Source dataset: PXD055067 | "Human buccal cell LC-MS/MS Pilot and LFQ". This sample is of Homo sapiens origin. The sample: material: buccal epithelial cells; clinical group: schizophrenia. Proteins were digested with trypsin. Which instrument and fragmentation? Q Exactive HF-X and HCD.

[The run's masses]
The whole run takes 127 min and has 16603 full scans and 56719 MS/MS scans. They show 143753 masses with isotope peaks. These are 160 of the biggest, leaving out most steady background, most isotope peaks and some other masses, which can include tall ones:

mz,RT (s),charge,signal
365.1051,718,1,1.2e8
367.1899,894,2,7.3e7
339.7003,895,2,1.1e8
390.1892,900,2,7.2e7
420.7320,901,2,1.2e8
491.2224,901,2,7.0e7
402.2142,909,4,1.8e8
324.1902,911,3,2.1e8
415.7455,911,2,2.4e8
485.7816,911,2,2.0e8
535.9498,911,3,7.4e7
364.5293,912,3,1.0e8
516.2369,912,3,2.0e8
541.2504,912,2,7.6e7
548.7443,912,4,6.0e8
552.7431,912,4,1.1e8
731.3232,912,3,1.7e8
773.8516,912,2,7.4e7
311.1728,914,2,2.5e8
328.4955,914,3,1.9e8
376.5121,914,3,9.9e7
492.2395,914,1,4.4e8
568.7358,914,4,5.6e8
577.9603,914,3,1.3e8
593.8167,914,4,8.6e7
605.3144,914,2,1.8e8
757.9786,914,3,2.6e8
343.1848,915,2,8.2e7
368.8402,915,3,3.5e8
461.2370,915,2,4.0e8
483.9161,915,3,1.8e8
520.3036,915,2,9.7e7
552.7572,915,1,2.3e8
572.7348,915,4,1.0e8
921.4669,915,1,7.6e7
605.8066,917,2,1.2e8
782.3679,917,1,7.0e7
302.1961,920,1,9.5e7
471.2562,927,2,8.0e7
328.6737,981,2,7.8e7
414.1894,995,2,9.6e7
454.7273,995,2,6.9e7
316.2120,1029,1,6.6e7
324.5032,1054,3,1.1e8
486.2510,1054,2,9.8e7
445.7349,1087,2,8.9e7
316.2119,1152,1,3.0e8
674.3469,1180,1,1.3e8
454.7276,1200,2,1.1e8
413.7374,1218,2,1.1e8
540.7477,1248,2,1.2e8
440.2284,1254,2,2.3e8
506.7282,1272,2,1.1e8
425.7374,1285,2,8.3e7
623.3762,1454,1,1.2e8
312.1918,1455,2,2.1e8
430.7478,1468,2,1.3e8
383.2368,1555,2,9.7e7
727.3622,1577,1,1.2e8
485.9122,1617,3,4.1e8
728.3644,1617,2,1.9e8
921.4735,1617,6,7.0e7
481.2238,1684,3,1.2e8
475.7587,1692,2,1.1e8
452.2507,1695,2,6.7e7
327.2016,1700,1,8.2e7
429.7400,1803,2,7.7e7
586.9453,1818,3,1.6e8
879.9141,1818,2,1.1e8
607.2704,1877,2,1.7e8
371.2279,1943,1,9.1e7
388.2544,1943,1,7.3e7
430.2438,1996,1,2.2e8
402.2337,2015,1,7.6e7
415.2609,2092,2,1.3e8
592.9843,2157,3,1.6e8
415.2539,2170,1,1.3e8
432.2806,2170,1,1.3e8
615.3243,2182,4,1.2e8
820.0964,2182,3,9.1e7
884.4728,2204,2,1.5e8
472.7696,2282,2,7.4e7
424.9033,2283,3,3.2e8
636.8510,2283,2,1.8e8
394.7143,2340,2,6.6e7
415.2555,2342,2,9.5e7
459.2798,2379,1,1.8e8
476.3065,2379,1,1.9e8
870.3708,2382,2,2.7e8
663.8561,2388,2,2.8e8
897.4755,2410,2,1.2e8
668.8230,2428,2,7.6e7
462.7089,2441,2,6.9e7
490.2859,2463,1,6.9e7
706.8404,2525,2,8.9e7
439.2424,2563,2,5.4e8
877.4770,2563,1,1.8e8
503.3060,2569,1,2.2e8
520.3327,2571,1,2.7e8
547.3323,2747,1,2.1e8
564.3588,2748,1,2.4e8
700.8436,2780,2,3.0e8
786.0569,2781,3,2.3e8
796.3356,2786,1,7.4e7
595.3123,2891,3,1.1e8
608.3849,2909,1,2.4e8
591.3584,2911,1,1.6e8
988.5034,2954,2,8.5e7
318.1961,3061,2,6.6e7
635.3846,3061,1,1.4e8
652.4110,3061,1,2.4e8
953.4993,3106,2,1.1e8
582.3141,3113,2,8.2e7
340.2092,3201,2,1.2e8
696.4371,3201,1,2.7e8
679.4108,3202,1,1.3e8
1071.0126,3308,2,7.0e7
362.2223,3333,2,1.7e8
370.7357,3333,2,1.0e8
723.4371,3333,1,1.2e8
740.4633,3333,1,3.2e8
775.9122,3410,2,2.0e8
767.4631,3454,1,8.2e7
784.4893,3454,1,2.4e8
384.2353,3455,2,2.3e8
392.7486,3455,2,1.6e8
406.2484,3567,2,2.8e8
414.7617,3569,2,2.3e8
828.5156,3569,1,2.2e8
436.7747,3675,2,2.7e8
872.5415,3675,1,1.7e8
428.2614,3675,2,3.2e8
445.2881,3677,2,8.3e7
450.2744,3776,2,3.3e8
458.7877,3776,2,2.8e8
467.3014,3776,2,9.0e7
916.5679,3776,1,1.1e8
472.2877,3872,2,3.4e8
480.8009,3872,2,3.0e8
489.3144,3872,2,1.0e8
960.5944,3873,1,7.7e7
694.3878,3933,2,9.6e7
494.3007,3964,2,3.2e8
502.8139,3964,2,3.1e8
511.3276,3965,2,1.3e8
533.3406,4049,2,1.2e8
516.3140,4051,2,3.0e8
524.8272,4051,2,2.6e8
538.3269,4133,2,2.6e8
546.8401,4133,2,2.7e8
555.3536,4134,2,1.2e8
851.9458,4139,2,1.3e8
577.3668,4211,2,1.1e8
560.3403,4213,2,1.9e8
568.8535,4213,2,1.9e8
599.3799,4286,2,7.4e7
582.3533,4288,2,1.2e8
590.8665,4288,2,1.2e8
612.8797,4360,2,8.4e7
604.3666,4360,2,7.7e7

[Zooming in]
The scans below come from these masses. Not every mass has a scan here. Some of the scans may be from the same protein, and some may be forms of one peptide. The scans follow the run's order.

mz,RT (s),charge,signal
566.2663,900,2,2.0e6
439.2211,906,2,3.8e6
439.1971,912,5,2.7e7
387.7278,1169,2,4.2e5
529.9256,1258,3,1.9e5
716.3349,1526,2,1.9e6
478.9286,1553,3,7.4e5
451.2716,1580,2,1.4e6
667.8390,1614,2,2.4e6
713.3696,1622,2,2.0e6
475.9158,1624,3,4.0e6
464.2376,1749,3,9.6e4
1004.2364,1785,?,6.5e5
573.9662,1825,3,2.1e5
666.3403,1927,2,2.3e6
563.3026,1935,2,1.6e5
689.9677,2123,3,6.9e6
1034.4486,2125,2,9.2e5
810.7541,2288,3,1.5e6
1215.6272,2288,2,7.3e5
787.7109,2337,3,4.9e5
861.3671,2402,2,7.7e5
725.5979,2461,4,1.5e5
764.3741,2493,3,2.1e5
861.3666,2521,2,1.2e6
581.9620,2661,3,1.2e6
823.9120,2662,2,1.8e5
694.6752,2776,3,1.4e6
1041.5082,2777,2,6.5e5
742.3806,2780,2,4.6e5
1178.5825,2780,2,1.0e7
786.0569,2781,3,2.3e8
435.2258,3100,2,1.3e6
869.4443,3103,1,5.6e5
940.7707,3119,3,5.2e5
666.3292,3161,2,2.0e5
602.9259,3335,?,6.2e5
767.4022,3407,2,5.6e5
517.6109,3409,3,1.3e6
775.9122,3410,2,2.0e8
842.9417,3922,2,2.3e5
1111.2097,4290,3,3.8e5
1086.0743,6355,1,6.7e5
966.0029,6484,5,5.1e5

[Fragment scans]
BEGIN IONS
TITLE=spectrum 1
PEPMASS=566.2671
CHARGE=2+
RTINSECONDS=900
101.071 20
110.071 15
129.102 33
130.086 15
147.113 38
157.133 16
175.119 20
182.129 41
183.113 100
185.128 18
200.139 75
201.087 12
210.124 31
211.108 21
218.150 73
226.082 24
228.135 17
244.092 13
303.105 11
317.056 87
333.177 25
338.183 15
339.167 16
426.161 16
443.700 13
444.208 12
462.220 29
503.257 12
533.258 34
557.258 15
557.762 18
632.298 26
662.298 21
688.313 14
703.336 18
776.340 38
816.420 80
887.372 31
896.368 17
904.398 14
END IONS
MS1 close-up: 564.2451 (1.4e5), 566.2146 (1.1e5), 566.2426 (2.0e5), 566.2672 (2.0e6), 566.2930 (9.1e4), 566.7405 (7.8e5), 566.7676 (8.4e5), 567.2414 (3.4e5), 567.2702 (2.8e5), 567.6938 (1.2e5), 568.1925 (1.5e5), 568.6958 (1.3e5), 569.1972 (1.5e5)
Fragment matches: 101.071 a1, 129.102 y1-H2O, 130.086 y1-NH3, 147.113 y1, 200.139 a2, 201.087 EA internal, 210.124 b2-H2O, 211.108 b2-NH3, 218.150 y2, 226.082 NE-H2O internal, 228.135 b2, 244.092 NE internal, 333.177 y3, 338.183 b3-H2O, 339.167 b3-NH3, 443.700 y8-H2O(2+), 444.208 y4-H2O, 462.220 y4, 533.258 y5, 557.258 prec-H2O(2+), 557.762 prec-H2O(2+)+i, 662.298 y6, 776.340 y7, 887.372 y8-NH3, 896.368 b8-H2O, 904.398 y8
Sequences that fit:
1. QVQNEAEDAK (0.99)
Protein: Isoform long of Serine protease inhibitor Kazal-type 5 (SPINK5, Q9NQ38-3)

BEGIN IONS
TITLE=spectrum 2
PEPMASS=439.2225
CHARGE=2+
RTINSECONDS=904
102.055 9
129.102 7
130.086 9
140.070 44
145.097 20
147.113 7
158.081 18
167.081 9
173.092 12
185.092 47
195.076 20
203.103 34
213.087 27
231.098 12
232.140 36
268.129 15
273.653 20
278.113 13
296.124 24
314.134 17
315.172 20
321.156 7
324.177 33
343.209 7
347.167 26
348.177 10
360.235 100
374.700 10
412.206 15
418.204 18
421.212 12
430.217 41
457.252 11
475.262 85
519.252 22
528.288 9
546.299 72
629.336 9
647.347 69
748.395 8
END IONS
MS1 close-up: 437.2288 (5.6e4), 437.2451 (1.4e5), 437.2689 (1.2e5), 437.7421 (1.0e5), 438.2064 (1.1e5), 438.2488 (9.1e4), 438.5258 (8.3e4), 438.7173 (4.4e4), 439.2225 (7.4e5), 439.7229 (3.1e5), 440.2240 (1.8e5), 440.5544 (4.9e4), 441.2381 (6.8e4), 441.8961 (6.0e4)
Fragment matches: 102.055 a1, 129.102 y1-H2O, 130.086 y1-NH3, 145.097 TA-CO internal, 147.113 y1, 173.092 TA internal, 203.103 a2, 213.087 b2-H2O, 231.098 b2, 273.653 y5(2+), 314.134 b3-H2O, 315.172 y6-H2O(2+), 324.177 y6(2+), 343.209 y3-NH3, 360.235 y3, 374.700 y7(2+), 430.217 prec-H2O(2+), 457.252 y4-H2O, 475.262 y4, 528.288 y5-H2O, 546.299 y5, 629.336 y6-H2O, 647.347 y6, 748.395 y7
Sequences that fit:
1. ETTADGRK (0.99)
Protein: Fatty acid-binding protein 5 (FABP5, Q01469)

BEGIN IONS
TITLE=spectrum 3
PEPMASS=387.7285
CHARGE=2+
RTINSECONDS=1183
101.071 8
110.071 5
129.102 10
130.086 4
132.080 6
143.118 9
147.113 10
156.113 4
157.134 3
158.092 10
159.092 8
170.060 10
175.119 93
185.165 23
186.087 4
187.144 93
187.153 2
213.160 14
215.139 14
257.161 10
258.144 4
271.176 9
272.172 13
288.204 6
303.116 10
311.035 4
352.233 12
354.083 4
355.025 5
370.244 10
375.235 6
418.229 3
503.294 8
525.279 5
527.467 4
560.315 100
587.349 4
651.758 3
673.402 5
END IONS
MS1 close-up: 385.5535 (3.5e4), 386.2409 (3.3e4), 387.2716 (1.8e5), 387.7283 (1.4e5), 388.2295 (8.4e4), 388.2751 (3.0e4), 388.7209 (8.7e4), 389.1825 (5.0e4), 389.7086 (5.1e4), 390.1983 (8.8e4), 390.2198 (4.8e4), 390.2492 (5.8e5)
Fragment matches: 101.071 immonium Q, 158.092 y1-NH3, 175.119 y1, 186.087 GQ internal, 187.144 a2, 215.139 b2, 271.176 y2-NH3, 288.204 y2, 375.235 y3, 503.294 y4, 560.315 y5, 673.402 y6
Sequences that fit:
1. TLGQSLR (0.99)
Protein: Transmembrane protease serine 11E (TMPRSS11E, Q9UL52) (or a close relative)

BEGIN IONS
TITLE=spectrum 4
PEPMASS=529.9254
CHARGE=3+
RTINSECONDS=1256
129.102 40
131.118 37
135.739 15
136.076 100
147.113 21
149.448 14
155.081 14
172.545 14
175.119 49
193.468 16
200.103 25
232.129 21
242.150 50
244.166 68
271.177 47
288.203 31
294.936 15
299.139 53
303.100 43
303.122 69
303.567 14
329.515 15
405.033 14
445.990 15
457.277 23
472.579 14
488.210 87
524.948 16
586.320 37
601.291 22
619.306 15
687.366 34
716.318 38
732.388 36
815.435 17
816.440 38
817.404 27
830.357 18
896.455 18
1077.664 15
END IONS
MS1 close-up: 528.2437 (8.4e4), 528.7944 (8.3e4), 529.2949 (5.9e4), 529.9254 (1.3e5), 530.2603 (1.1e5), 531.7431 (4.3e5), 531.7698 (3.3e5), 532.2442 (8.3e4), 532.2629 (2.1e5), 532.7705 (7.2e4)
Fragment matches: 129.102 y1-H2O, 147.113 y1, 244.166 y2, 457.277 y4, 488.210 b4, 586.320 y5, 601.291 b5, 687.366 y6, 716.318 b6, 830.357 b7
Sequences that fit:
1. RSEDLDNATEVNPK (0.99)
Protein: Sciellin (SCEL, O95171)

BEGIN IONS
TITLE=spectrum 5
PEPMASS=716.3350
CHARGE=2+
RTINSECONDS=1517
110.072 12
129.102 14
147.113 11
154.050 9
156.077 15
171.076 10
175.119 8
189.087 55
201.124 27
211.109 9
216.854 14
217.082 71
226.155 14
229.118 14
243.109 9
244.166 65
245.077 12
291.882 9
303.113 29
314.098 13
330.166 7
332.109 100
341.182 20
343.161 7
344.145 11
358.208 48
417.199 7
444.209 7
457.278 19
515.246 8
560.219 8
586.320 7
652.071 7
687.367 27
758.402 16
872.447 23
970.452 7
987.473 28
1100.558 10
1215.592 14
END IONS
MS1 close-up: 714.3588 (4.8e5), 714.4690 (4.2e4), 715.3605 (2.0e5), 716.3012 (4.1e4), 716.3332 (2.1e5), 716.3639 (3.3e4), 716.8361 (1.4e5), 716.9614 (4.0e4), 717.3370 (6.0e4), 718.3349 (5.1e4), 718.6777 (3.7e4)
Against scan 4, this peptide measures about 156.10 Da lighter. The peaks in common include that scan's y1, y2, y4, y5 and y6. Shifted by that mass: that scan's b4 to 332.109 (b3 here), b6 to 560.219 (b5 here).
Fragment matches: 129.102 y1-H2O, 147.113 y1, 189.087 a2, 201.124 DL-CO internal, 217.082 b2, 226.155 y2-H2O, 229.118 DL internal, 244.166 y2, 245.077 ED internal, 314.098 b3-H2O, 330.166 TEV internal, 332.109 b3, 341.182 y3-NH3, 343.161 LDN internal, 344.145 DLD internal, 358.208 y3, 444.209 TEVN internal, 457.278 y4, 560.219 b5, 586.320 y5, 687.367 y6, 758.402 y7, 872.447 y8, 970.452 y9-NH3, 987.473 y9, 1100.558 y10, 1215.592 y11
Sequences that fit:
1. SEDLDNATEVNPK (0.99)
Protein: Sciellin (SCEL, O95171)

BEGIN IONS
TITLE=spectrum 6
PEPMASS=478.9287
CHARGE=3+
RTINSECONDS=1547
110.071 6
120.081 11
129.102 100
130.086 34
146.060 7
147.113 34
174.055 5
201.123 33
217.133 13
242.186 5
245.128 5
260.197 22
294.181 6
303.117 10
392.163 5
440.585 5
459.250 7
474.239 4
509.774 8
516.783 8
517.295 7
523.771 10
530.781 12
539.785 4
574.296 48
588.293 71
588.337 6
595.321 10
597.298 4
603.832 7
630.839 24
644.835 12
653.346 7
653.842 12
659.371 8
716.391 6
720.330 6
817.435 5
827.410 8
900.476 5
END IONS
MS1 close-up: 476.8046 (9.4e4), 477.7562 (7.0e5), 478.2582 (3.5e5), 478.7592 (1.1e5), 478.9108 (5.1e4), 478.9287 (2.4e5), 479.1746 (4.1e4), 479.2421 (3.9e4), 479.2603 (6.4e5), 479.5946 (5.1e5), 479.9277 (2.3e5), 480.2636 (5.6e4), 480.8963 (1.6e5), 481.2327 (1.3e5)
Fragment matches: 129.102 y1-H2O, 130.086 y1-NH3, 147.113 y1, 201.123 a2, 242.186 y2-H2O, 260.197 y2, 440.585 y10(3+), 459.250 b7(2+), 523.771 b8(2+), 588.293 b9(2+), 595.321 y9-NH3(2+), 603.832 y9(2+), 644.835 b10(2+), 900.476 b7-NH3
Sequences that fit:
1. DINRVYREELK (0.99)
Protein: Annexin A1 (ANXA1, P04083)
Another precursor seems to contribute: VKPFM[+15.9949]TGAAEQIK [z=3] - 517.295 y4, 588.337 y5, 659.371 y6, 716.391 y7, 817.435 y8

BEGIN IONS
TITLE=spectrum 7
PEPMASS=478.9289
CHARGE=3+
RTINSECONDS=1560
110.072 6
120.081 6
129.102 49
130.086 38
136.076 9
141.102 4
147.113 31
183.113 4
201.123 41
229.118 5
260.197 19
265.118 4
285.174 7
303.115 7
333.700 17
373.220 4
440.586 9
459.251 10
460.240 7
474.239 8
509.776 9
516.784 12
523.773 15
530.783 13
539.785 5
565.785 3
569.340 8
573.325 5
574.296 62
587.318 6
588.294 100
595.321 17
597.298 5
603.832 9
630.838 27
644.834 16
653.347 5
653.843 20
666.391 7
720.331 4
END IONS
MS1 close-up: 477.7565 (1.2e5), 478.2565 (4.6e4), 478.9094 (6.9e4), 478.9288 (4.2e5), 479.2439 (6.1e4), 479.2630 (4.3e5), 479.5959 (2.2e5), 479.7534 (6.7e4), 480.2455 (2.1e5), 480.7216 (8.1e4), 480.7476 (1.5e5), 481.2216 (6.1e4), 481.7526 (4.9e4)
The same precursor as scan 6 and at about the same time. Recurring here: that scan's b7(2+), b8(2+), b9(2+), b10(2+), y1, y2, y9(2+) and y10(3+).
Fragment matches: 129.102 y1-H2O, 130.086 y1-NH3, 136.076 immonium Y, 147.113 y1, 201.123 a2, 229.118 b2, 260.197 y2, 440.586 y10(3+), 459.251 b7(2+), 523.773 b8(2+), 588.294 b9(2+), 595.321 y9-NH3(2+), 603.832 y9(2+), 644.834 b10(2+)
Sequences that fit:
1. DINRVYREELK (0.99)
Protein: Annexin A1 (ANXA1, P04083)

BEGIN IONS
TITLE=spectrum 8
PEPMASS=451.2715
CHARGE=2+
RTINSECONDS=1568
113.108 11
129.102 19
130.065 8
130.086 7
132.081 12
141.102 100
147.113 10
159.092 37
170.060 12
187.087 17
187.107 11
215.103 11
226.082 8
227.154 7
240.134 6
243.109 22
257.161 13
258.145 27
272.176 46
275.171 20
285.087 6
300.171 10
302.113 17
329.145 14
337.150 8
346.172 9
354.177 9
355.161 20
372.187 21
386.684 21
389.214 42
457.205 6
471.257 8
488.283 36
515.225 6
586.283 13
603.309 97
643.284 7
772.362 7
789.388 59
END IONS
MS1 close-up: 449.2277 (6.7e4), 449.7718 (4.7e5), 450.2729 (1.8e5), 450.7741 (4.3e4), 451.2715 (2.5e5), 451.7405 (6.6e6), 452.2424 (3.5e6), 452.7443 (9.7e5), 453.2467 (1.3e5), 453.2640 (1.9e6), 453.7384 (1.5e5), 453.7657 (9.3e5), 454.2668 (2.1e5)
Fragment matches: 129.102 y1-H2O, 130.086 y1-NH3, 147.113 y1
Sequences that fit:
1. KDLDGLIK (0.55)
Protein: Sciellin (SCEL, O95171), if the peptide is right
Another precursor seems to contribute: IWDVNQK [z=2] - 275.171 y2, 300.171 b2, 389.214 y3, 488.283 y4, 603.309 y5, 789.388 y6

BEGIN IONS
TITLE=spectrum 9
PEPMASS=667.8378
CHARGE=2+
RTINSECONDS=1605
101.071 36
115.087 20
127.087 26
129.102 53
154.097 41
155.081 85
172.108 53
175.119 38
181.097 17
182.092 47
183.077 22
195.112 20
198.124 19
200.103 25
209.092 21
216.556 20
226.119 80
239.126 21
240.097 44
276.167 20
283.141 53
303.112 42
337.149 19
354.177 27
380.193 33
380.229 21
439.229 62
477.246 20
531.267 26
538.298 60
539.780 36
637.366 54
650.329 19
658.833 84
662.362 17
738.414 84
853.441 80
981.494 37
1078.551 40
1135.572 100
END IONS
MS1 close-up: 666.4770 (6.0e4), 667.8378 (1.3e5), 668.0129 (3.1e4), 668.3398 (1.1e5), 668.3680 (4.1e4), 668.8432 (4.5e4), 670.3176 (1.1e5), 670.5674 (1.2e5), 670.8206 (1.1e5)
Fragment matches: 101.071 a1, 127.087 GP-CO internal, 155.081 GP internal, 172.108 a2, 175.119 y1, 182.092 b2-H2O, 183.077 b2-NH3, 198.124 PQ-CO internal, 200.103 b2, 226.119 PQ internal, 240.097 b3-NH3, 276.167 y2, 283.141 GPQ internal, 337.149 b4-NH3, 354.177 b4, 439.229 y3, 531.267 y9-NH3(2+), 538.298 y4, 539.780 y9(2+), 637.366 y5, 658.833 prec-H2O(2+), 738.414 y6, 853.441 y7, 981.494 y8, 1078.551 y9, 1135.572 y10
Sequences that fit:
1. QAGPQDTVVYTR (0.99)
Protein: Sciellin (SCEL, O95171)

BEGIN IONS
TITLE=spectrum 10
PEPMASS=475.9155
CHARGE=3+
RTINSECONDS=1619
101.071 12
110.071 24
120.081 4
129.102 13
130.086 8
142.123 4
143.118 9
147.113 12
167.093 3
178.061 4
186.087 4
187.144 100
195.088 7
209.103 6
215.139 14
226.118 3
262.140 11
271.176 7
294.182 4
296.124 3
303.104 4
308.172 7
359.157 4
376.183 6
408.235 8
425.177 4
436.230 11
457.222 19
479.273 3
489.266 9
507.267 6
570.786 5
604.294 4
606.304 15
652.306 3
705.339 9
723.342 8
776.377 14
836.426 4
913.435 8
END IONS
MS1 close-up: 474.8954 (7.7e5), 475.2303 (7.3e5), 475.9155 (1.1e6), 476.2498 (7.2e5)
Fragment matches: 110.071 immonium H, 129.102 y1-H2O, 130.086 y1-NH3, 147.113 y1, 186.087 AGG internal, 187.144 a2, 209.103 HA internal, 215.139 b2, 262.140 y2, 308.172 GIH internal, 359.157 y3-NH3, 376.183 y3, 425.177 HATD internal, 457.222 y8(2+), 489.266 y4, 570.786 y11(2+), 604.294 y5, 606.304 y12(2+), 705.339 y6, 776.377 y7, 913.435 y8
Sequences that fit:
1. TLAGGIHATDLNDK (0.99)
Protein: Cystatin-D (CST5, P28325)

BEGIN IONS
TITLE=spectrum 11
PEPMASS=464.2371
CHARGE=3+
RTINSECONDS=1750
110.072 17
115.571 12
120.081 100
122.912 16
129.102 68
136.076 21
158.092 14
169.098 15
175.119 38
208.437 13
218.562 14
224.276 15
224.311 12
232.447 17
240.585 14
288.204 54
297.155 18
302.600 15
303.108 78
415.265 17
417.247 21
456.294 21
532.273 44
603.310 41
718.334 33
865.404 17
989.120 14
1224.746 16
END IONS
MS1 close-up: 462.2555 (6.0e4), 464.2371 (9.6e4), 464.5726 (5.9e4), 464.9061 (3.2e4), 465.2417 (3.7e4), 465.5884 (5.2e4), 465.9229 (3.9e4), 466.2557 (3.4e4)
Fragment matches: 120.081 immonium F, 158.092 y1-NH3, 169.098 PA internal, 175.119 y1, 288.204 y2, 297.155 PAQ internal, 417.247 y3, 532.273 y4, 603.310 y5, 718.334 y6, 865.404 y7
Sequences that fit:
1. KTPAQFDADELR (0.99)
Protein: Annexin A1 (ANXA1, P04083)

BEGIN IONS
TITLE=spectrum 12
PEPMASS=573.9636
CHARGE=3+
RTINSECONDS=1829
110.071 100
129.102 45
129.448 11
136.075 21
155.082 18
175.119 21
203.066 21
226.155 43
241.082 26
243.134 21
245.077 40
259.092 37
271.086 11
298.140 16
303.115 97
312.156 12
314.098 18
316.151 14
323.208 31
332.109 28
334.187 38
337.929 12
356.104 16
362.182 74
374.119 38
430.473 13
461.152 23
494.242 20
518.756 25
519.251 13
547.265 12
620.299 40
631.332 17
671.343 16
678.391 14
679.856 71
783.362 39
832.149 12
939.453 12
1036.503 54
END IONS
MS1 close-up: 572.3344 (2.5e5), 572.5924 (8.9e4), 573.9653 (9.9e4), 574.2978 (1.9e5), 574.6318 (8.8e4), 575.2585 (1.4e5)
Fragment matches: 110.071 immonium H, 136.075 immonium Y, 155.082 PG internal, 175.119 y1, 226.155 PK internal, 323.208 PPK internal, 334.187 a3, 362.182 b3, 518.756 y9(2+), 519.251 y4, 620.299 y5, 631.332 y11(2+), 671.343 y12-NH3(2+), 679.856 y12(2+), 783.362 y6, 939.453 y8, 1036.503 y9
Sequences that fit:
1. [-17.0265]-QIHPPKPGVYTETNR (0.99)
Protein: Sciellin (SCEL, O95171)

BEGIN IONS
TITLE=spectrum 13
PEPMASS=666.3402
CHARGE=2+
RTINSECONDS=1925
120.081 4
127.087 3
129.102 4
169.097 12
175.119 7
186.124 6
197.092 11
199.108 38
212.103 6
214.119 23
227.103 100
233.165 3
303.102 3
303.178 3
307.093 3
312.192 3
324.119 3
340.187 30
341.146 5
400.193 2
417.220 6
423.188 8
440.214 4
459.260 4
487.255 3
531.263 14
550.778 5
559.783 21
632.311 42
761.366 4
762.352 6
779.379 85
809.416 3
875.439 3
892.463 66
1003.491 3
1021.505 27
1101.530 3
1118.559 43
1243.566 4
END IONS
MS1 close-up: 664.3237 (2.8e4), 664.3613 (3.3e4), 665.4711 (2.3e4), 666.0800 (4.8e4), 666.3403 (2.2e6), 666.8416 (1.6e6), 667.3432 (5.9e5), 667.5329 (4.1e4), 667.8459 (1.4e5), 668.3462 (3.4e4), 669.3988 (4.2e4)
Fragment matches: 120.081 immonium F, 175.119 y1, 186.124 a2, 197.092 b2-NH3, 199.108 PE-CO internal, 212.103 NP internal, 214.119 b2, 227.103 PE internal, 303.178 y2, 340.187 PEI internal, 341.146 NPE internal, 400.193 y3-NH3, 417.220 y3, 423.188 b4-NH3, 440.214 b4, 487.255 PEIF internal, 531.263 y4, 550.778 y9-H2O(2+), 559.783 y9(2+), 632.311 y5, 761.366 y6-H2O, 762.352 y6-NH3, 779.379 y6, 875.439 y7-NH3, 892.463 y7, 1003.491 y8-H2O, 1021.505 y8, 1101.530 y9-NH3, 1118.559 y9
Sequences that fit:
1. VNPEIFTNNQR (0.99)
Protein: Sciellin (SCEL, O95171)

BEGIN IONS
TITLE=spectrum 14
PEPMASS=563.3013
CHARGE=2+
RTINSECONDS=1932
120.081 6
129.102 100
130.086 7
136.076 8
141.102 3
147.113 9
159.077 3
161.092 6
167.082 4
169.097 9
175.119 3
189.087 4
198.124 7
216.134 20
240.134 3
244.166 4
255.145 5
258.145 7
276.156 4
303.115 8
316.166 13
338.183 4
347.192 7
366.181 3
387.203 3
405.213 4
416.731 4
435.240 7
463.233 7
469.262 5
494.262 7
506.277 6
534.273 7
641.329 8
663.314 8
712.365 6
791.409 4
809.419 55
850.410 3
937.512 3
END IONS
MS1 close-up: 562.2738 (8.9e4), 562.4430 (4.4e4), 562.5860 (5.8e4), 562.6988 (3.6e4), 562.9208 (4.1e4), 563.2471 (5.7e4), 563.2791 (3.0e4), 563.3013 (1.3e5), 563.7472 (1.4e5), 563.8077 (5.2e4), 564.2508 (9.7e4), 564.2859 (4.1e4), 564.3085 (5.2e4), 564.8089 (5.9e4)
Fragment matches: 120.081 immonium F, 129.102 y1-H2O, 130.086 y1-NH3, 147.113 y1, 161.092 a2, 189.087 b2, 258.145 y2-H2O, 276.156 y2, 316.166 PAF internal, 347.192 y3, 366.181 AFF internal, 405.213 y7(2+), 463.233 PAFF internal, 469.262 y8(2+), 494.262 y4, 534.273 PAFFA internal, 641.329 y5, 663.314 PAFFAE internal, 712.365 y6, 791.409 y7-H2O, 809.419 y7, 937.512 y8
Sequences that fit:
1. TSKPAFFAEK (0.99)
Protein: Annexin A1 (ANXA1, P04083)

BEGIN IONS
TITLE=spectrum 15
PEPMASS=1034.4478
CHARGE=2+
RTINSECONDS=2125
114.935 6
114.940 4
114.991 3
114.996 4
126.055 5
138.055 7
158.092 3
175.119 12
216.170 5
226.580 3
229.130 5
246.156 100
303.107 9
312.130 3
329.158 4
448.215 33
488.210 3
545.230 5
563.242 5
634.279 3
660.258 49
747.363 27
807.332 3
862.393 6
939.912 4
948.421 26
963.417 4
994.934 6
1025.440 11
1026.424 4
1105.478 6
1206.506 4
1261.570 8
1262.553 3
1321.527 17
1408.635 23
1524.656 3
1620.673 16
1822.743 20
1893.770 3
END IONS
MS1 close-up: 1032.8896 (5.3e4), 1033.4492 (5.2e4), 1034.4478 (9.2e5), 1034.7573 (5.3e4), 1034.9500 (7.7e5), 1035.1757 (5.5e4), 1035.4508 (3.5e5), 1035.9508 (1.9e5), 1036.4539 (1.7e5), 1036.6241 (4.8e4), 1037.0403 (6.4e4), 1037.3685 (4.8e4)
Fragment matches: 158.092 y1-NH3, 175.119 y1, 229.130 y2-NH3, 246.156 y2, 312.130 b3-NH3, 329.158 b3, 448.215 y4, 488.210 DRSE internal, 545.230 b5, 563.242 y5, 634.279 y6, 660.258 b6, 747.363 y7, 807.332 b7, 862.393 y8, 939.912 y17-NH3(2+), 948.421 y17(2+), 963.417 b9, 1025.440 prec-H2O(2+), 1105.478 y10, 1206.506 b11, 1261.570 y12, 1321.527 b12, 1408.635 y13, 1620.673 b15, 1822.743 b17, 1893.770 b18
Sequences that fit:
1. GDRSEDFGVNEDLADSDAR (0.99)
Protein: Annexin A1 (ANXA1, P04083)

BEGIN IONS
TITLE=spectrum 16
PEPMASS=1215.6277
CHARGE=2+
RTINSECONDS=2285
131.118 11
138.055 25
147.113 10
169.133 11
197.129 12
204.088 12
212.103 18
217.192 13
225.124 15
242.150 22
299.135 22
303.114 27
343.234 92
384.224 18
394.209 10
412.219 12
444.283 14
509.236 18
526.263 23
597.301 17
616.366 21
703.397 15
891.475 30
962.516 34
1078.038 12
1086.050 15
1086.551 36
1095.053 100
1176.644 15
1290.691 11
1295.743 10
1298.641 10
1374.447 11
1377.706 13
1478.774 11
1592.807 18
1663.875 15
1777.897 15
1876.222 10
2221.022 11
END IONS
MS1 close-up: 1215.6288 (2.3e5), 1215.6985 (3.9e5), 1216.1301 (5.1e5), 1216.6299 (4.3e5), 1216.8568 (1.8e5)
Fragment matches: 147.113 y1, 169.133 PV-CO internal, 197.129 PV internal, 212.103 PGG internal, 225.124 b2-NH3, 242.150 b2, 299.135 PGGS internal, 343.234 y3, 412.219 PGGSL internal, 444.283 y4, 526.263 PGGSLN internal, 616.366 y6, 703.397 y7, 891.475 y9, 962.516 y10, 1086.050 y23-H2O(2+), 1086.551 y23-NH3(2+), 1095.053 y23(2+), 1176.644 y12, 1290.691 y13, 1377.706 y14, 1478.774 y15, 1592.807 y16, 1663.875 y17, 1777.897 y18
Sequences that fit:
1. LQPGGSLNANTSNTIASTSATTPVK (0.99)
Protein: Sciellin (SCEL, O95171)

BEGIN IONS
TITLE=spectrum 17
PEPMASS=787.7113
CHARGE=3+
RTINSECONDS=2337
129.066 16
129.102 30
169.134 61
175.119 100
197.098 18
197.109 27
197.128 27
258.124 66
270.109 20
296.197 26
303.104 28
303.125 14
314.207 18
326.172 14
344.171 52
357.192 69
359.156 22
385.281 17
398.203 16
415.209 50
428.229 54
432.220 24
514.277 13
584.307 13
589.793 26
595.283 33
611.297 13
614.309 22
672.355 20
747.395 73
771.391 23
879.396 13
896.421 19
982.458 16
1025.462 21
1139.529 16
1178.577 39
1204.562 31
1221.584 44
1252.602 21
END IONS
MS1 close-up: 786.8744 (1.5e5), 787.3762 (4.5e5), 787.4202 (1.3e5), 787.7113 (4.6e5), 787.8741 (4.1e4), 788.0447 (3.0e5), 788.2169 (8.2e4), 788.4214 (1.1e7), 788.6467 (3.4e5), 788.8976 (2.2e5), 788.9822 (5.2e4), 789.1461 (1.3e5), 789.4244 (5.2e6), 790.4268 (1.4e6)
Fragment matches: 129.066 b2, 175.119 y1, 432.220 y4, 595.283 y5
Sequences that fit:
1. GAEAAN[+0.9840]VTGPDGVPVEGSRYAADR isolated at M+1 (0.45)
Protein: Y-box-binding protein 3 (YBX3, P16989), if the peptide is right

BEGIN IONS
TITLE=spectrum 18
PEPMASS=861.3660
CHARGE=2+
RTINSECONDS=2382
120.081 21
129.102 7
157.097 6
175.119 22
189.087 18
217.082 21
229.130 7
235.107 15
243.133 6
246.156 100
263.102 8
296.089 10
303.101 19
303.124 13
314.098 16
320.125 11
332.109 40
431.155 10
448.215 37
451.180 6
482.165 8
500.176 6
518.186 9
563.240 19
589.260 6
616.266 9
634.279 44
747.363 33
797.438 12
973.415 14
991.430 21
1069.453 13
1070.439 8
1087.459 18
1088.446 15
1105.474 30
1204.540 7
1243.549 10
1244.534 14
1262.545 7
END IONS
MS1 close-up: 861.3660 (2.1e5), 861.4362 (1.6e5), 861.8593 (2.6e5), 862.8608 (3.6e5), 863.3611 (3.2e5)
Compared with scan 15, this peptide measures about 346.16 Da lighter. The peaks in common include scan 15's y1, y2, y4, y5, y6, y7 and y10. Shifted by that mass: scan 15's b6 to 314.098 (b3 here).
Fragment matches: 120.081 immonium F, 129.102 GV-CO internal, 157.097 GV internal, 175.119 y1, 189.087 a2, 217.082 b2, 229.130 y2-NH3, 246.156 y2, 296.089 b3-H2O, 314.098 b3, 431.155 ED[-18.0106]FG internal, 448.215 y4, 500.176 b5-H2O, 518.186 b5, 563.240 y5, 616.266 y6-H2O, 634.279 y6, 747.363 y7, 973.415 y9-H2O, 991.430 y9, 1070.439 b10-H2O, 1087.459 y10-H2O, 1088.446 b10, 1105.474 y10, 1204.540 y11, 1243.549 y12-H2O, 1244.534 y12-NH3
Sequences that fit:
1. SED[-18.0106]FGVNEDLADSDAR (0.65)
Protein: Annexin A1 (ANXA1, P04083), if the peptide is right

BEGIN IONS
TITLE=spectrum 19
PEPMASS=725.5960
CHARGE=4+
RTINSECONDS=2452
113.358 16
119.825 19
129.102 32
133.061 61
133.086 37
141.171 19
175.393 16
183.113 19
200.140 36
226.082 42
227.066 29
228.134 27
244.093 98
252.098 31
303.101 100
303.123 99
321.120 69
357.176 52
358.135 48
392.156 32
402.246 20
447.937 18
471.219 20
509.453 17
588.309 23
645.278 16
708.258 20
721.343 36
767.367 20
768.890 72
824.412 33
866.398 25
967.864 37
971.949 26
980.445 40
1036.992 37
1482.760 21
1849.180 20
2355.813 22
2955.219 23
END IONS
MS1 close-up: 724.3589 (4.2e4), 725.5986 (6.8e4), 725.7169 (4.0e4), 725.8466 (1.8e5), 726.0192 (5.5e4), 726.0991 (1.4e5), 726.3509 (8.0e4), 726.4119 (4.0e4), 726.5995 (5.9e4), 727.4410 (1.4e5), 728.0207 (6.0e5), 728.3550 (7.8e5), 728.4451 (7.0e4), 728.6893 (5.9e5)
Fragment matches: 129.102 y1-H2O, 200.140 y2-H2O, 226.082 b2-H2O, 227.066 b2-NH3, 244.093 b2, 357.176 NLE internal, 358.135 b3, 471.219 b4, 721.343 y8, 767.367 y22(3+), 866.398 y17(2+), 971.949 y19-NH3(2+), 980.445 y19(2+), 1036.992 y20(2+)
Sequences that fit:
1. DQNLENLIEVNSHVSENKN[+0.9840]GSSNTGAK (0.75)
2. DQNLENLIEVNSHVSEN[+0.9840]KNGSSNTGAK (0.05)
3. DQNLENLIEVN[+0.9840]SHVSENKNGSSNTGAK (0.05)
The site of the modification is ambiguous.
Protein: Sciellin (SCEL, O95171)

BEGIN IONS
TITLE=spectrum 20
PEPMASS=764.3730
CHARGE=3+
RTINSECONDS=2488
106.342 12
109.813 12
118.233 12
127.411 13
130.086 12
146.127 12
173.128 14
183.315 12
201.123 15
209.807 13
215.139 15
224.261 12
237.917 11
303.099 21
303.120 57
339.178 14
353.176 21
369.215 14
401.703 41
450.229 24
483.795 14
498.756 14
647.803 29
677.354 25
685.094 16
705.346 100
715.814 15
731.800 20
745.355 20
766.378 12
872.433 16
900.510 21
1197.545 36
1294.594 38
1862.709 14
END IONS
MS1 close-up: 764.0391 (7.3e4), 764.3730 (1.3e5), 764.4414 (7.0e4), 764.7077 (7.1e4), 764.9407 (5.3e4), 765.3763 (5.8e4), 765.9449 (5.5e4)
Fragment matches: 353.176 b5(2+), 401.703 b6(2+), 450.229 b7(2+), 498.756 b8(2+), 647.803 y13(2+), 677.354 a5, 705.346 b5, 1197.545 y12, 1294.594 y13
Sequences that fit:
1. RQSWFPPPPPGYNASSSTGTR isolated at M+1 (0.90)
Protein: Sciellin (SCEL, O95171)

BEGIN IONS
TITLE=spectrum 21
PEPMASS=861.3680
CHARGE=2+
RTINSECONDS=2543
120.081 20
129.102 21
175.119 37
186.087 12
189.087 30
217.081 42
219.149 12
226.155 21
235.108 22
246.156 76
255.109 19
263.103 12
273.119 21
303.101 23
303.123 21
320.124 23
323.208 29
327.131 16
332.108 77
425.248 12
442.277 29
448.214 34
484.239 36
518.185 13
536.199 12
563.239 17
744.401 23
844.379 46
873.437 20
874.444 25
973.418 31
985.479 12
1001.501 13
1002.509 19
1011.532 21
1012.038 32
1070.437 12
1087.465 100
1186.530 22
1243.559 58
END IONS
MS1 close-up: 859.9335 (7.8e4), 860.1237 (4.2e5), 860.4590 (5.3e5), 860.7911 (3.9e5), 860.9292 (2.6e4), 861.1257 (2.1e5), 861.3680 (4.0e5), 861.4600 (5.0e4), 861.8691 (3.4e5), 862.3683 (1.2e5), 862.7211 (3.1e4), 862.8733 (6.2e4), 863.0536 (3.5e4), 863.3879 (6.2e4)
Relative to scan 15, this peptide measures about 346.16 Da lighter. The peaks in common include scan 15's y1, y2, y4 and y5.
Fragment matches: 120.081 immonium F, 175.119 y1, 189.087 a2, 217.081 b2, 235.108 DF-CO internal, 246.156 y2, 263.103 DF internal, 320.124 DFG internal, 332.108 b3, 448.214 y4, 518.185 b5-H2O, 536.199 b5, 563.239 y5, 844.379 y8, 973.418 y9, 1070.437 b10-H2O, 1087.465 y10, 1186.530 y11, 1243.559 y12
Sequences that fit:
1. SEDFGVNED[-18.0106]LADSDAR (0.50)
2. SEDFGVNEDLAD[-18.0106]SDAR (0.25)
The site of the modification is ambiguous.
Protein: Annexin A1 (ANXA1, P04083), if the peptide is right

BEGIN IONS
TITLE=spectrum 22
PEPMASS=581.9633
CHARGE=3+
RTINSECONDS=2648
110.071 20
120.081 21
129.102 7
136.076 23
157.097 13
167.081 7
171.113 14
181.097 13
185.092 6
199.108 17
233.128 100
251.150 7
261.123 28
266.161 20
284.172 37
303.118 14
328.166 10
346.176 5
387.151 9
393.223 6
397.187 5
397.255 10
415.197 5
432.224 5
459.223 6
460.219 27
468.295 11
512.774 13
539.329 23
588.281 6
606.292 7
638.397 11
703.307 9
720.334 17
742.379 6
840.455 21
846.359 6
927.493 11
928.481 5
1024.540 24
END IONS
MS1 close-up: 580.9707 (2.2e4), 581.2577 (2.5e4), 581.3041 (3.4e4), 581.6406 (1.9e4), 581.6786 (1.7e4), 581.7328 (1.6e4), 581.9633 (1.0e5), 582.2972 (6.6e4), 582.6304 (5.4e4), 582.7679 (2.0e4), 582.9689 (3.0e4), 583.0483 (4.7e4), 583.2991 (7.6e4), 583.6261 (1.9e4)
Fragment matches: 110.071 immonium H, 120.081 immonium F, 129.102 y1-H2O, 136.076 immonium Y, 157.097 PS-CO internal, 167.081 PS-H2O internal, 171.113 VA internal, 181.097 PT-H2O internal, 185.092 PS internal, 199.108 PT internal, 233.128 a2, 251.150 LH internal, 261.123 b2, 266.161 y2-H2O, 284.172 y2, 328.166 PTF-H2O internal, 346.176 PTF internal, 387.151 PSSD internal, 393.223 AALH internal, 397.255 y3, 459.223 b4, 460.219 PTFN internal, 468.295 y4, 512.774 y10(2+), 539.329 y5, 588.281 b5-H2O, 606.292 b5, 638.397 y6, 703.307 b6-NH3, 720.334 b6, 742.379 y14(2+), 840.455 y8, 927.493 y9, 1024.540 y10
Sequences that fit:
1. PYPTFNPSSDVAALHK (0.99)
Protein: Annexin A1 (ANXA1, P04083)

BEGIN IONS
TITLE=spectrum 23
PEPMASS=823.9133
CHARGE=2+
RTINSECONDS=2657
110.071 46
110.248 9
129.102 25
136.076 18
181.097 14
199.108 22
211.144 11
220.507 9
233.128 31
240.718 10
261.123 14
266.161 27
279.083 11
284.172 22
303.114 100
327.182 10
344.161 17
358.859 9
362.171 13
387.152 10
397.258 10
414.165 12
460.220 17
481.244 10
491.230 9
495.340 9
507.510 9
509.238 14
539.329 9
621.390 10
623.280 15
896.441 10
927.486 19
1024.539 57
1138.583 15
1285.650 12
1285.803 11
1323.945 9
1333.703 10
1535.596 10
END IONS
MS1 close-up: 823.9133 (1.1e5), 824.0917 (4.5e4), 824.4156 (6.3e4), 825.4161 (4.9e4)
Against scan 22, the neutral mass is about 97.06 Da lighter. The two peak together, so the shorter may have broken off the longer in the ion source. The peaks in common include scan 22's y2, y3, y5, y9 and y10. Moved by the same mass: that scan's b4 to 362.171 (b3 here), b5 to 509.238 (b4 here), b6 to 623.280 (b5 here).
Fragment matches: 110.071 immonium H, 129.102 y1-H2O, 136.076 immonium Y, 181.097 PT-H2O internal, 199.108 PT internal, 233.128 a2, 261.123 b2, 266.161 y2-H2O, 284.172 y2, 344.161 b3-H2O, 362.171 b3, 387.152 PSSD internal, 397.258 y3, 460.220 PTFN internal, 481.244 a4, 491.230 b4-H2O, 509.238 b4, 539.329 y5, 623.280 b5, 927.486 y9, 1024.539 y10, 1138.583 y11, 1285.650 y12
Sequences that fit:
1. YPTFNPSSDVAALHK (0.99)
Protein: Annexin A1 (ANXA1, P04083)

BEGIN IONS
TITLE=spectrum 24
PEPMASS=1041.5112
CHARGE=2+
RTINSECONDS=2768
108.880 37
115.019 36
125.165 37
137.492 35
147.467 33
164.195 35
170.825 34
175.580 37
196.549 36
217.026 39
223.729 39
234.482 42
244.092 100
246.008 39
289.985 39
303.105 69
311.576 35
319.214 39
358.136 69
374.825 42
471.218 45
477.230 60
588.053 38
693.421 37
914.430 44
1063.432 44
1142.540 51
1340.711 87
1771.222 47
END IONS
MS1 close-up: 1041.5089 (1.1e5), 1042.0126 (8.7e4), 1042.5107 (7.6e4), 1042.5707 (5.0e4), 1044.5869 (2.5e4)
Fragment matches: 244.092 b2, 358.136 b3, 471.218 b4, 477.230 y4, 914.430 y8, 1142.540 y10
Sequences that fit:
1. DQNLENLIEVNSHVSENK (0.90)
Protein: Sciellin (SCEL, O95171)

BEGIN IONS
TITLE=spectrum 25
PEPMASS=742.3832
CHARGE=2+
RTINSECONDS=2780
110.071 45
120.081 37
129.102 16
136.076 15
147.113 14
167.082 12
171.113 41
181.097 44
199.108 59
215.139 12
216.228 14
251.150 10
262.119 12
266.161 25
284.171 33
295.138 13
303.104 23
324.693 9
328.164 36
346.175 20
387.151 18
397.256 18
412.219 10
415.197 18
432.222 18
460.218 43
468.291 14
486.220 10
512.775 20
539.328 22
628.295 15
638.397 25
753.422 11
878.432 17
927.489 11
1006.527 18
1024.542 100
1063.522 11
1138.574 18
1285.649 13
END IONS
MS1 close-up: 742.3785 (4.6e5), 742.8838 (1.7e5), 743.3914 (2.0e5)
Compared with scan 23, the neutral mass is about 163.06 Da lighter. Recurring here: scan 23's y2, y3, y5, y9, y10, y11 and y12. Moved by the same mass: that scan's b3 to 199.108 (b2 here), b4 to 346.175 (b3 here), b5 to 460.218 (b4 here).
Fragment matches: 110.071 immonium H, 120.081 immonium F, 129.102 y1-H2O, 147.113 y1, 171.113 a2, 181.097 b2-H2O, 199.108 b2, 251.150 LH internal, 262.119 FN internal, 266.161 y2-H2O, 284.171 y2, 328.164 b3-H2O, 346.175 b3, 387.151 PSSD internal, 397.256 y3, 412.219 y8-NH3(2+), 432.222 a4, 460.218 b4, 468.291 y4, 486.220 PSSDV internal, 512.775 y10(2+), 539.328 y5, 638.397 y6, 753.422 y7, 927.489 y9, 1006.527 y10-H2O, 1024.542 y10, 1138.574 y11, 1285.649 y12
Sequences that fit:
1. PTFNPSSDVAALHK (0.99)
Protein: Annexin A1 (ANXA1, P04083)

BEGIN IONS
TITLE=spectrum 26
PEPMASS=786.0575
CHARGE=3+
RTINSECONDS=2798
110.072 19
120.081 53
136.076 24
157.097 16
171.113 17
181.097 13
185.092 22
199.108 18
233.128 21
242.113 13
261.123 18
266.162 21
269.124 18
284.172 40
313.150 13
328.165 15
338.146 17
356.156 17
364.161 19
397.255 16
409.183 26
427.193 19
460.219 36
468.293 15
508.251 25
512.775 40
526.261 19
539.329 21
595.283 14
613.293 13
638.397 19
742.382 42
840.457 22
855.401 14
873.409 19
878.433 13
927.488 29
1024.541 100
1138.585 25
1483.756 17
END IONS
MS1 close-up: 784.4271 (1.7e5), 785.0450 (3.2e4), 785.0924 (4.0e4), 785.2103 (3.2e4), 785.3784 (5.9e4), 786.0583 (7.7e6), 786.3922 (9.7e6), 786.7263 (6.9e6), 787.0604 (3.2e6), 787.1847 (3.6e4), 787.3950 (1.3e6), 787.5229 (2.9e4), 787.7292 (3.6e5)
Compared with scan 22, the neutral mass is about 612.28 Da heavier. Recurring here: that scan's y4, y5, y6, y8, y9, y10, y10(2+) and y14(2+). Shifted by that mass: scan 22's b2 to 873.409 (b10 here).
Fragment matches: 110.072 immonium H, 120.081 immonium F, 136.076 immonium Y, 157.097 SP-CO internal, 171.113 AV internal, 181.097 PT-H2O internal, 185.092 SP internal, 199.108 PT internal, 233.128 PY-CO internal, 242.113 PGS internal, 261.123 PY internal, 266.162 y2-H2O, 269.124 b4, 284.172 y2, 313.150 PGSA internal, 338.146 b5-H2O, 356.156 b5, 397.255 y3, 409.183 b6-H2O, 427.193 b6, 460.219 PTFN internal, 468.293 y4, 508.251 b7-H2O, 512.775 y10(2+), 526.261 b7, 539.329 y5, 595.283 b8-H2O, 613.293 b8, 638.397 y6, 742.382 y14(2+), 840.457 y8, 855.401 b10-H2O, 873.409 b10, 927.488 y9, 1024.541 y10, 1138.585 y11, 1483.756 y14
Sequences that fit:
1. GGPGSAVSPYPTFNPSSDVAALHK (0.99)
Protein: Annexin A1 (ANXA1, P04083)

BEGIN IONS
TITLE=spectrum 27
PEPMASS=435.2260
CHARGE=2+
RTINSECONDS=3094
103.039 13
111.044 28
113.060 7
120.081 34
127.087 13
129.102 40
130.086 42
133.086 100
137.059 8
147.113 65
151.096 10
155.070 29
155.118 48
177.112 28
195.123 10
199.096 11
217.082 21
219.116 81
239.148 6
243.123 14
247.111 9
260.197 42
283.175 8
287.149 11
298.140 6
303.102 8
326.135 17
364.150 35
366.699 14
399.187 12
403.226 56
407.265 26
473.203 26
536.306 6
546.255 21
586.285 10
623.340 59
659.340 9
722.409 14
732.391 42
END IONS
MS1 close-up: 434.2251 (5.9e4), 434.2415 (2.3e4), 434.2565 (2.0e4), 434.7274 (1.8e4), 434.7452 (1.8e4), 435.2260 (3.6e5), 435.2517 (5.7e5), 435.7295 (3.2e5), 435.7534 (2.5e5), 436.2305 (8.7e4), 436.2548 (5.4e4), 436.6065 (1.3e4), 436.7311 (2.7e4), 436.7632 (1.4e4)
Fragment matches: 120.081 immonium F, 129.102 y1-H2O, 130.086 y1-NH3, 147.113 y1, 219.116 a2, 247.111 b2, 260.197 y2, 364.150 SEF internal, 399.187 b4-CH4SO, 403.226 prec-CH4SO(2+), 407.265 y3, 536.306 y4, 546.255 b5-CH4SO, 623.340 y5, 659.340 b6-CH4SO, 722.409 y6
Sequences that fit:
1. M[+15.9949]VSEFLK (0.99)
Protein: Annexin A1 (ANXA1, P04083)

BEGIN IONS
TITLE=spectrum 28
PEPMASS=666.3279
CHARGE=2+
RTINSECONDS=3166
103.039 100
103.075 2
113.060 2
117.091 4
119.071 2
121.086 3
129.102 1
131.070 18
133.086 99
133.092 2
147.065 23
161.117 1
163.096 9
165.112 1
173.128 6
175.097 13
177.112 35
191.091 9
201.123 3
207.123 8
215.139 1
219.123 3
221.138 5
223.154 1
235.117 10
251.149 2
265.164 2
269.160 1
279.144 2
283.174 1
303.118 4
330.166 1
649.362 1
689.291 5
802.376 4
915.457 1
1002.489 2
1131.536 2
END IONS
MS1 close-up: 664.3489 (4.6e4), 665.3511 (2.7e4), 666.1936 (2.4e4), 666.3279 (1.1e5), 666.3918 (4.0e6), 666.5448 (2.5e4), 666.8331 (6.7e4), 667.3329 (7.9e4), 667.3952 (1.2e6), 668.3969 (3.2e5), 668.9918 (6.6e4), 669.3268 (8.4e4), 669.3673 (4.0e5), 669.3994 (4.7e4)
Fragment matches: 173.128 a2, 201.123 b2, 330.166 b3, 689.291 y5, 802.376 y6, 915.457 y7, 1002.489 y8, 1131.536 y9
Sequences that fit:
1. SLESLIYM[+31.9898]STR (0.40)
Protein: Sciellin (SCEL, O95171), if the peptide is right

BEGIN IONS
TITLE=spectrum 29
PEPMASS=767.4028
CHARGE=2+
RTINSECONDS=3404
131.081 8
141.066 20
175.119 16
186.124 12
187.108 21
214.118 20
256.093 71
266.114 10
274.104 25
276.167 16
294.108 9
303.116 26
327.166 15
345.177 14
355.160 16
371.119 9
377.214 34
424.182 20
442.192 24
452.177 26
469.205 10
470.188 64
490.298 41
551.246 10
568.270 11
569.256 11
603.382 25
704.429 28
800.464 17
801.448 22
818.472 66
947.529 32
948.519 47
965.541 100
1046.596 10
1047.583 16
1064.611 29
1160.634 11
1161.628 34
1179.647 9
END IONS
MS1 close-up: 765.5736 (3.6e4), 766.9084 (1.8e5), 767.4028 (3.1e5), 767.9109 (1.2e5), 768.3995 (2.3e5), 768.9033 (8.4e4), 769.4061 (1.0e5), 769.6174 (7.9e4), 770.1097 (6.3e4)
Fragment matches: 131.081 a2, 141.066 b2-H2O, 175.119 y1, 256.093 b3-H2O, 274.104 b3, 276.167 y2, 355.160 b4-H2O, 377.214 y3, 442.192 a5, 452.177 b5-H2O, 470.188 b5, 490.298 y4, 551.246 b6-H2O, 569.256 b6, 603.382 y5, 704.429 y6, 800.464 y7-H2O, 801.448 y7-NH3, 818.472 y7, 947.529 y8-H2O, 948.519 y8-NH3, 965.541 y8, 1046.596 y9-H2O, 1047.583 y9-NH3, 1064.611 y9, 1161.628 y10
Sequences that fit:
1. GTDVN[-17.0265]VFNTILTTR (0.75)
Protein: Annexin A1 (ANXA1, P04083), if the peptide is right

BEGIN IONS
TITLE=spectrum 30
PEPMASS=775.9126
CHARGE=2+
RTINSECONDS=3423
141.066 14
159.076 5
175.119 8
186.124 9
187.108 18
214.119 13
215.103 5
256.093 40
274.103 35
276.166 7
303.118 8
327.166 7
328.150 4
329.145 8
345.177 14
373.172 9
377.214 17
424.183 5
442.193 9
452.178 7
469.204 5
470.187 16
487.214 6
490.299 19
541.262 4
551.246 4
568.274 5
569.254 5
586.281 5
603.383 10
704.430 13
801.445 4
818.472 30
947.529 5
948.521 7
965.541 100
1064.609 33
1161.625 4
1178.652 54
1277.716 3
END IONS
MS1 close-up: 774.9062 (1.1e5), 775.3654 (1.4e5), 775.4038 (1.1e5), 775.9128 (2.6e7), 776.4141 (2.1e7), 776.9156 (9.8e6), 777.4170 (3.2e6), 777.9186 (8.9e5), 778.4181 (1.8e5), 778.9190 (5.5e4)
Fragment matches: 141.066 b2-H2O, 159.076 b2, 175.119 y1, 186.124 VN-CO internal, 187.108 DV-CO internal, 214.119 VN internal, 215.103 DV internal, 256.093 b3-H2O, 274.103 b3, 276.166 y2, 329.145 DVN internal, 345.177 a4, 373.172 b4, 377.214 y3, 469.204 b5-H2O, 470.187 b5-NH3, 487.214 b5, 490.299 y4, 568.274 b6-H2O, 569.254 b6-NH3, 586.281 b6, 603.383 y5, 704.430 y6, 801.445 y7-NH3, 818.472 y7, 947.529 y8-H2O, 948.521 y8-NH3, 965.541 y8, 1064.609 y9, 1161.625 y10-NH3, 1178.652 y10, 1277.716 y11
Sequences that fit:
1. GTDVNVFNTILTTR (0.99)
Protein: Annexin A1 (ANXA1, P04083)

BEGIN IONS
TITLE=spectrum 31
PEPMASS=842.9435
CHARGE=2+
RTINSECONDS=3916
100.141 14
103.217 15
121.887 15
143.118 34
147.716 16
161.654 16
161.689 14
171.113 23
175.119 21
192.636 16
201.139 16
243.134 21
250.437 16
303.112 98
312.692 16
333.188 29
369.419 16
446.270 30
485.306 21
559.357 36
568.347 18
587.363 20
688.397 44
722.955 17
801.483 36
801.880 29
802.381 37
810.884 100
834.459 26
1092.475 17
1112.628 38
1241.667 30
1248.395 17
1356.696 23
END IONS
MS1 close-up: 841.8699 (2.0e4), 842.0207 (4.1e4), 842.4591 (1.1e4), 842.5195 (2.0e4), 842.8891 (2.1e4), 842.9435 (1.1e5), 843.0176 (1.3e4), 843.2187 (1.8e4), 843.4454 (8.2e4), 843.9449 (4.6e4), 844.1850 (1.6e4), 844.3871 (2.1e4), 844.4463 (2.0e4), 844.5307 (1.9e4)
Fragment matches: 143.118 a2, 171.113 b2, 175.119 y1, 333.188 y3, 446.270 y4, 559.357 y5, 688.397 y6, 801.483 y7, 1112.628 y10, 1241.667 y11, 1356.696 y12
Sequences that fit:
1. GLGTDEDT[-18.0106]LIEILASR (0.45)
2. GLGTDED[-18.0106]TLIEILASR (0.45)
The site of the modification is ambiguous.
Protein: Annexin A1 (ANXA1, P04083)

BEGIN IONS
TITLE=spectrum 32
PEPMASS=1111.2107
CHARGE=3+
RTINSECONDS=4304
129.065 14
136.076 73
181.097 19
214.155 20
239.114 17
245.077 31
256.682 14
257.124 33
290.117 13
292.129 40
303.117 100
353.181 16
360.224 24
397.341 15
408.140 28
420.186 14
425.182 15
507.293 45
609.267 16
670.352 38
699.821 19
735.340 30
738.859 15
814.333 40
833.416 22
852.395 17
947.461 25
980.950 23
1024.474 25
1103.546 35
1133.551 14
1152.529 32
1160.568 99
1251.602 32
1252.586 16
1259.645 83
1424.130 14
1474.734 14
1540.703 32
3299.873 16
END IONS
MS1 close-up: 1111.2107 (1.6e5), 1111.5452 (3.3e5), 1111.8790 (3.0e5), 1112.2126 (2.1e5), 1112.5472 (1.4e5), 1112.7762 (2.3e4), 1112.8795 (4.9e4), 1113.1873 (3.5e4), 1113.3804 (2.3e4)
Fragment matches: 136.076 immonium Y, 245.077 b2, 257.124 QQ internal, 290.117 M[+15.9949]AA internal, 292.129 YQ internal, 360.224 y3, 408.140 b3, 420.186 YQQ internal, 425.182 YFN internal, 507.293 y4, 670.352 y5, 699.821 b11(2+), 735.340 b12(2+), 814.333 b6, 833.416 y6, 852.395 b14(2+), 947.461 y7, 1024.474 b8, 1103.546 y9, 1152.529 b9, 1160.568 y10, 1251.602 b10, 1259.645 y11, 1540.703 b13
Sequences that fit:
1. DEYYSRPLQVM[+15.9949]AAYQQIVGGVNYYFNVK (0.99)
Protein: Cystatin-D (CST5, P28325)

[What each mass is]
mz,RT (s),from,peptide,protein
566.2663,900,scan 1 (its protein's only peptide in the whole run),QVQNEAEDAK,SPINK5 (rests on one peptide)
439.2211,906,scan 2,ETTADGRK,FABP5
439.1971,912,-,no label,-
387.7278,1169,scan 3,TLGQSLR,TMPRSS11E (or a close relative)
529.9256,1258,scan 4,RSEDLDNATEVNPK,SCEL
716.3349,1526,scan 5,SEDLDNATEVNPK,SCEL
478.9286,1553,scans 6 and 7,DINRVYREELK,ANXA1
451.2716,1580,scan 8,KDLDGLIK (uncertain),"SCEL, if the peptide is right"
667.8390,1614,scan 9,QAGPQDTVVYTR,SCEL
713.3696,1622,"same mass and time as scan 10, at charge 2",TLAGGIHATDLNDK,CST5
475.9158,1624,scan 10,TLAGGIHATDLNDK,CST5
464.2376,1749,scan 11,KTPAQFDADELR,ANXA1
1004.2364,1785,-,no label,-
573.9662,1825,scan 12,[-17.0265]-QIHPPKPGVYTETNR,SCEL
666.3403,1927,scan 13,VNPEIFTNNQR,SCEL
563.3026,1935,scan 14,TSKPAFFAEK,ANXA1
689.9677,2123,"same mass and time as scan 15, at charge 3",GDRSEDFGVNEDLADSDAR,ANXA1
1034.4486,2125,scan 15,GDRSEDFGVNEDLADSDAR,ANXA1
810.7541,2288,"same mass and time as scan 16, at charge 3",LQPGGSLNANTSNTIASTSATTPVK,SCEL
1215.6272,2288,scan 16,LQPGGSLNANTSNTIASTSATTPVK,SCEL
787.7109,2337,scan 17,GAEAAN[+0.9840]VTGPDGVPVEGSRYAADR isolated at M+1 (only a guess),"YBX3, if the peptide is right"
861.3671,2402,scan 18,SED[-18.0106]FGVNEDLADSDAR (uncertain),"ANXA1, if the peptide is right"
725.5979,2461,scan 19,DQNLENLIEVNSHVSENKN[+0.9840]GSSNTGAK (site uncertain),SCEL
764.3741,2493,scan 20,RQSWFPPPPPGYNASSSTGTR isolated at M+1,SCEL
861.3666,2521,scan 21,SEDFGVNED[-18.0106]LADSDAR (uncertain),"ANXA1, if the peptide is right"
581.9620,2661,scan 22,PYPTFNPSSDVAALHK,ANXA1
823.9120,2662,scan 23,YPTFNPSSDVAALHK,ANXA1
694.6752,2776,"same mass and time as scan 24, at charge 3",DQNLENLIEVNSHVSENK,SCEL
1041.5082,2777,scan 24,DQNLENLIEVNSHVSENK,SCEL
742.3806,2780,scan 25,PTFNPSSDVAALHK,ANXA1
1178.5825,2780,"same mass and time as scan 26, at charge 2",GGPGSAVSPYPTFNPSSDVAALHK,ANXA1
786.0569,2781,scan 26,GGPGSAVSPYPTFNPSSDVAALHK,ANXA1
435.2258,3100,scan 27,M[+15.9949]VSEFLK,ANXA1
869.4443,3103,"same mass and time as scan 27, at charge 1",M[+15.9949]VSEFLK,ANXA1
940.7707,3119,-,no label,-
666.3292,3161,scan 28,SLESLIYM[+31.9898]STR (only a guess),"SCEL, if the peptide is right"
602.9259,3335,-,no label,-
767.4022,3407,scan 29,GTDVN[-17.0265]VFNTILTTR (uncertain),"ANXA1, if the peptide is right"
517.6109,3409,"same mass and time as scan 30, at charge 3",GTDVNVFNTILTTR,ANXA1
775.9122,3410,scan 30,GTDVNVFNTILTTR,ANXA1
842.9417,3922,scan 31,GLGTDEDT[-18.0106]LIEILASR (site uncertain),ANXA1
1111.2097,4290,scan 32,DEYYSRPLQVM[+15.9949]AAYQQIVGGVNYYFNVK,CST5
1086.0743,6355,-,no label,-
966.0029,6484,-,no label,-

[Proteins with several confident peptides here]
- Scans 4, 5, 9, 12, 13, 16, 19, 20 and 24: 9 peptides of Sciellin (SCEL, O95171). These scans cover residues 133-157, 160-180, 210-224, 346-359, 494-504 and 544-582 of its 688 residues. Scans 8 and 28 may belong here too.
- Scans 6, 7, 11, 14, 15, 22, 23, 25, 26, 27, 30 and 31: 11 peptides of Annexin A1 (ANXA1, P04083). These scans cover residues 3-9, 30-53, 113-124, 129-144, 151-161, 186-204, 215-228 and 272-281 of its 346 residues. Scans 18, 21 and 29 may belong here too.
- Scans 10 and 32: 2 peptides of Cystatin-D (CST5, P28325). These scans cover residues 29-42 and 62-89 of its 142 residues.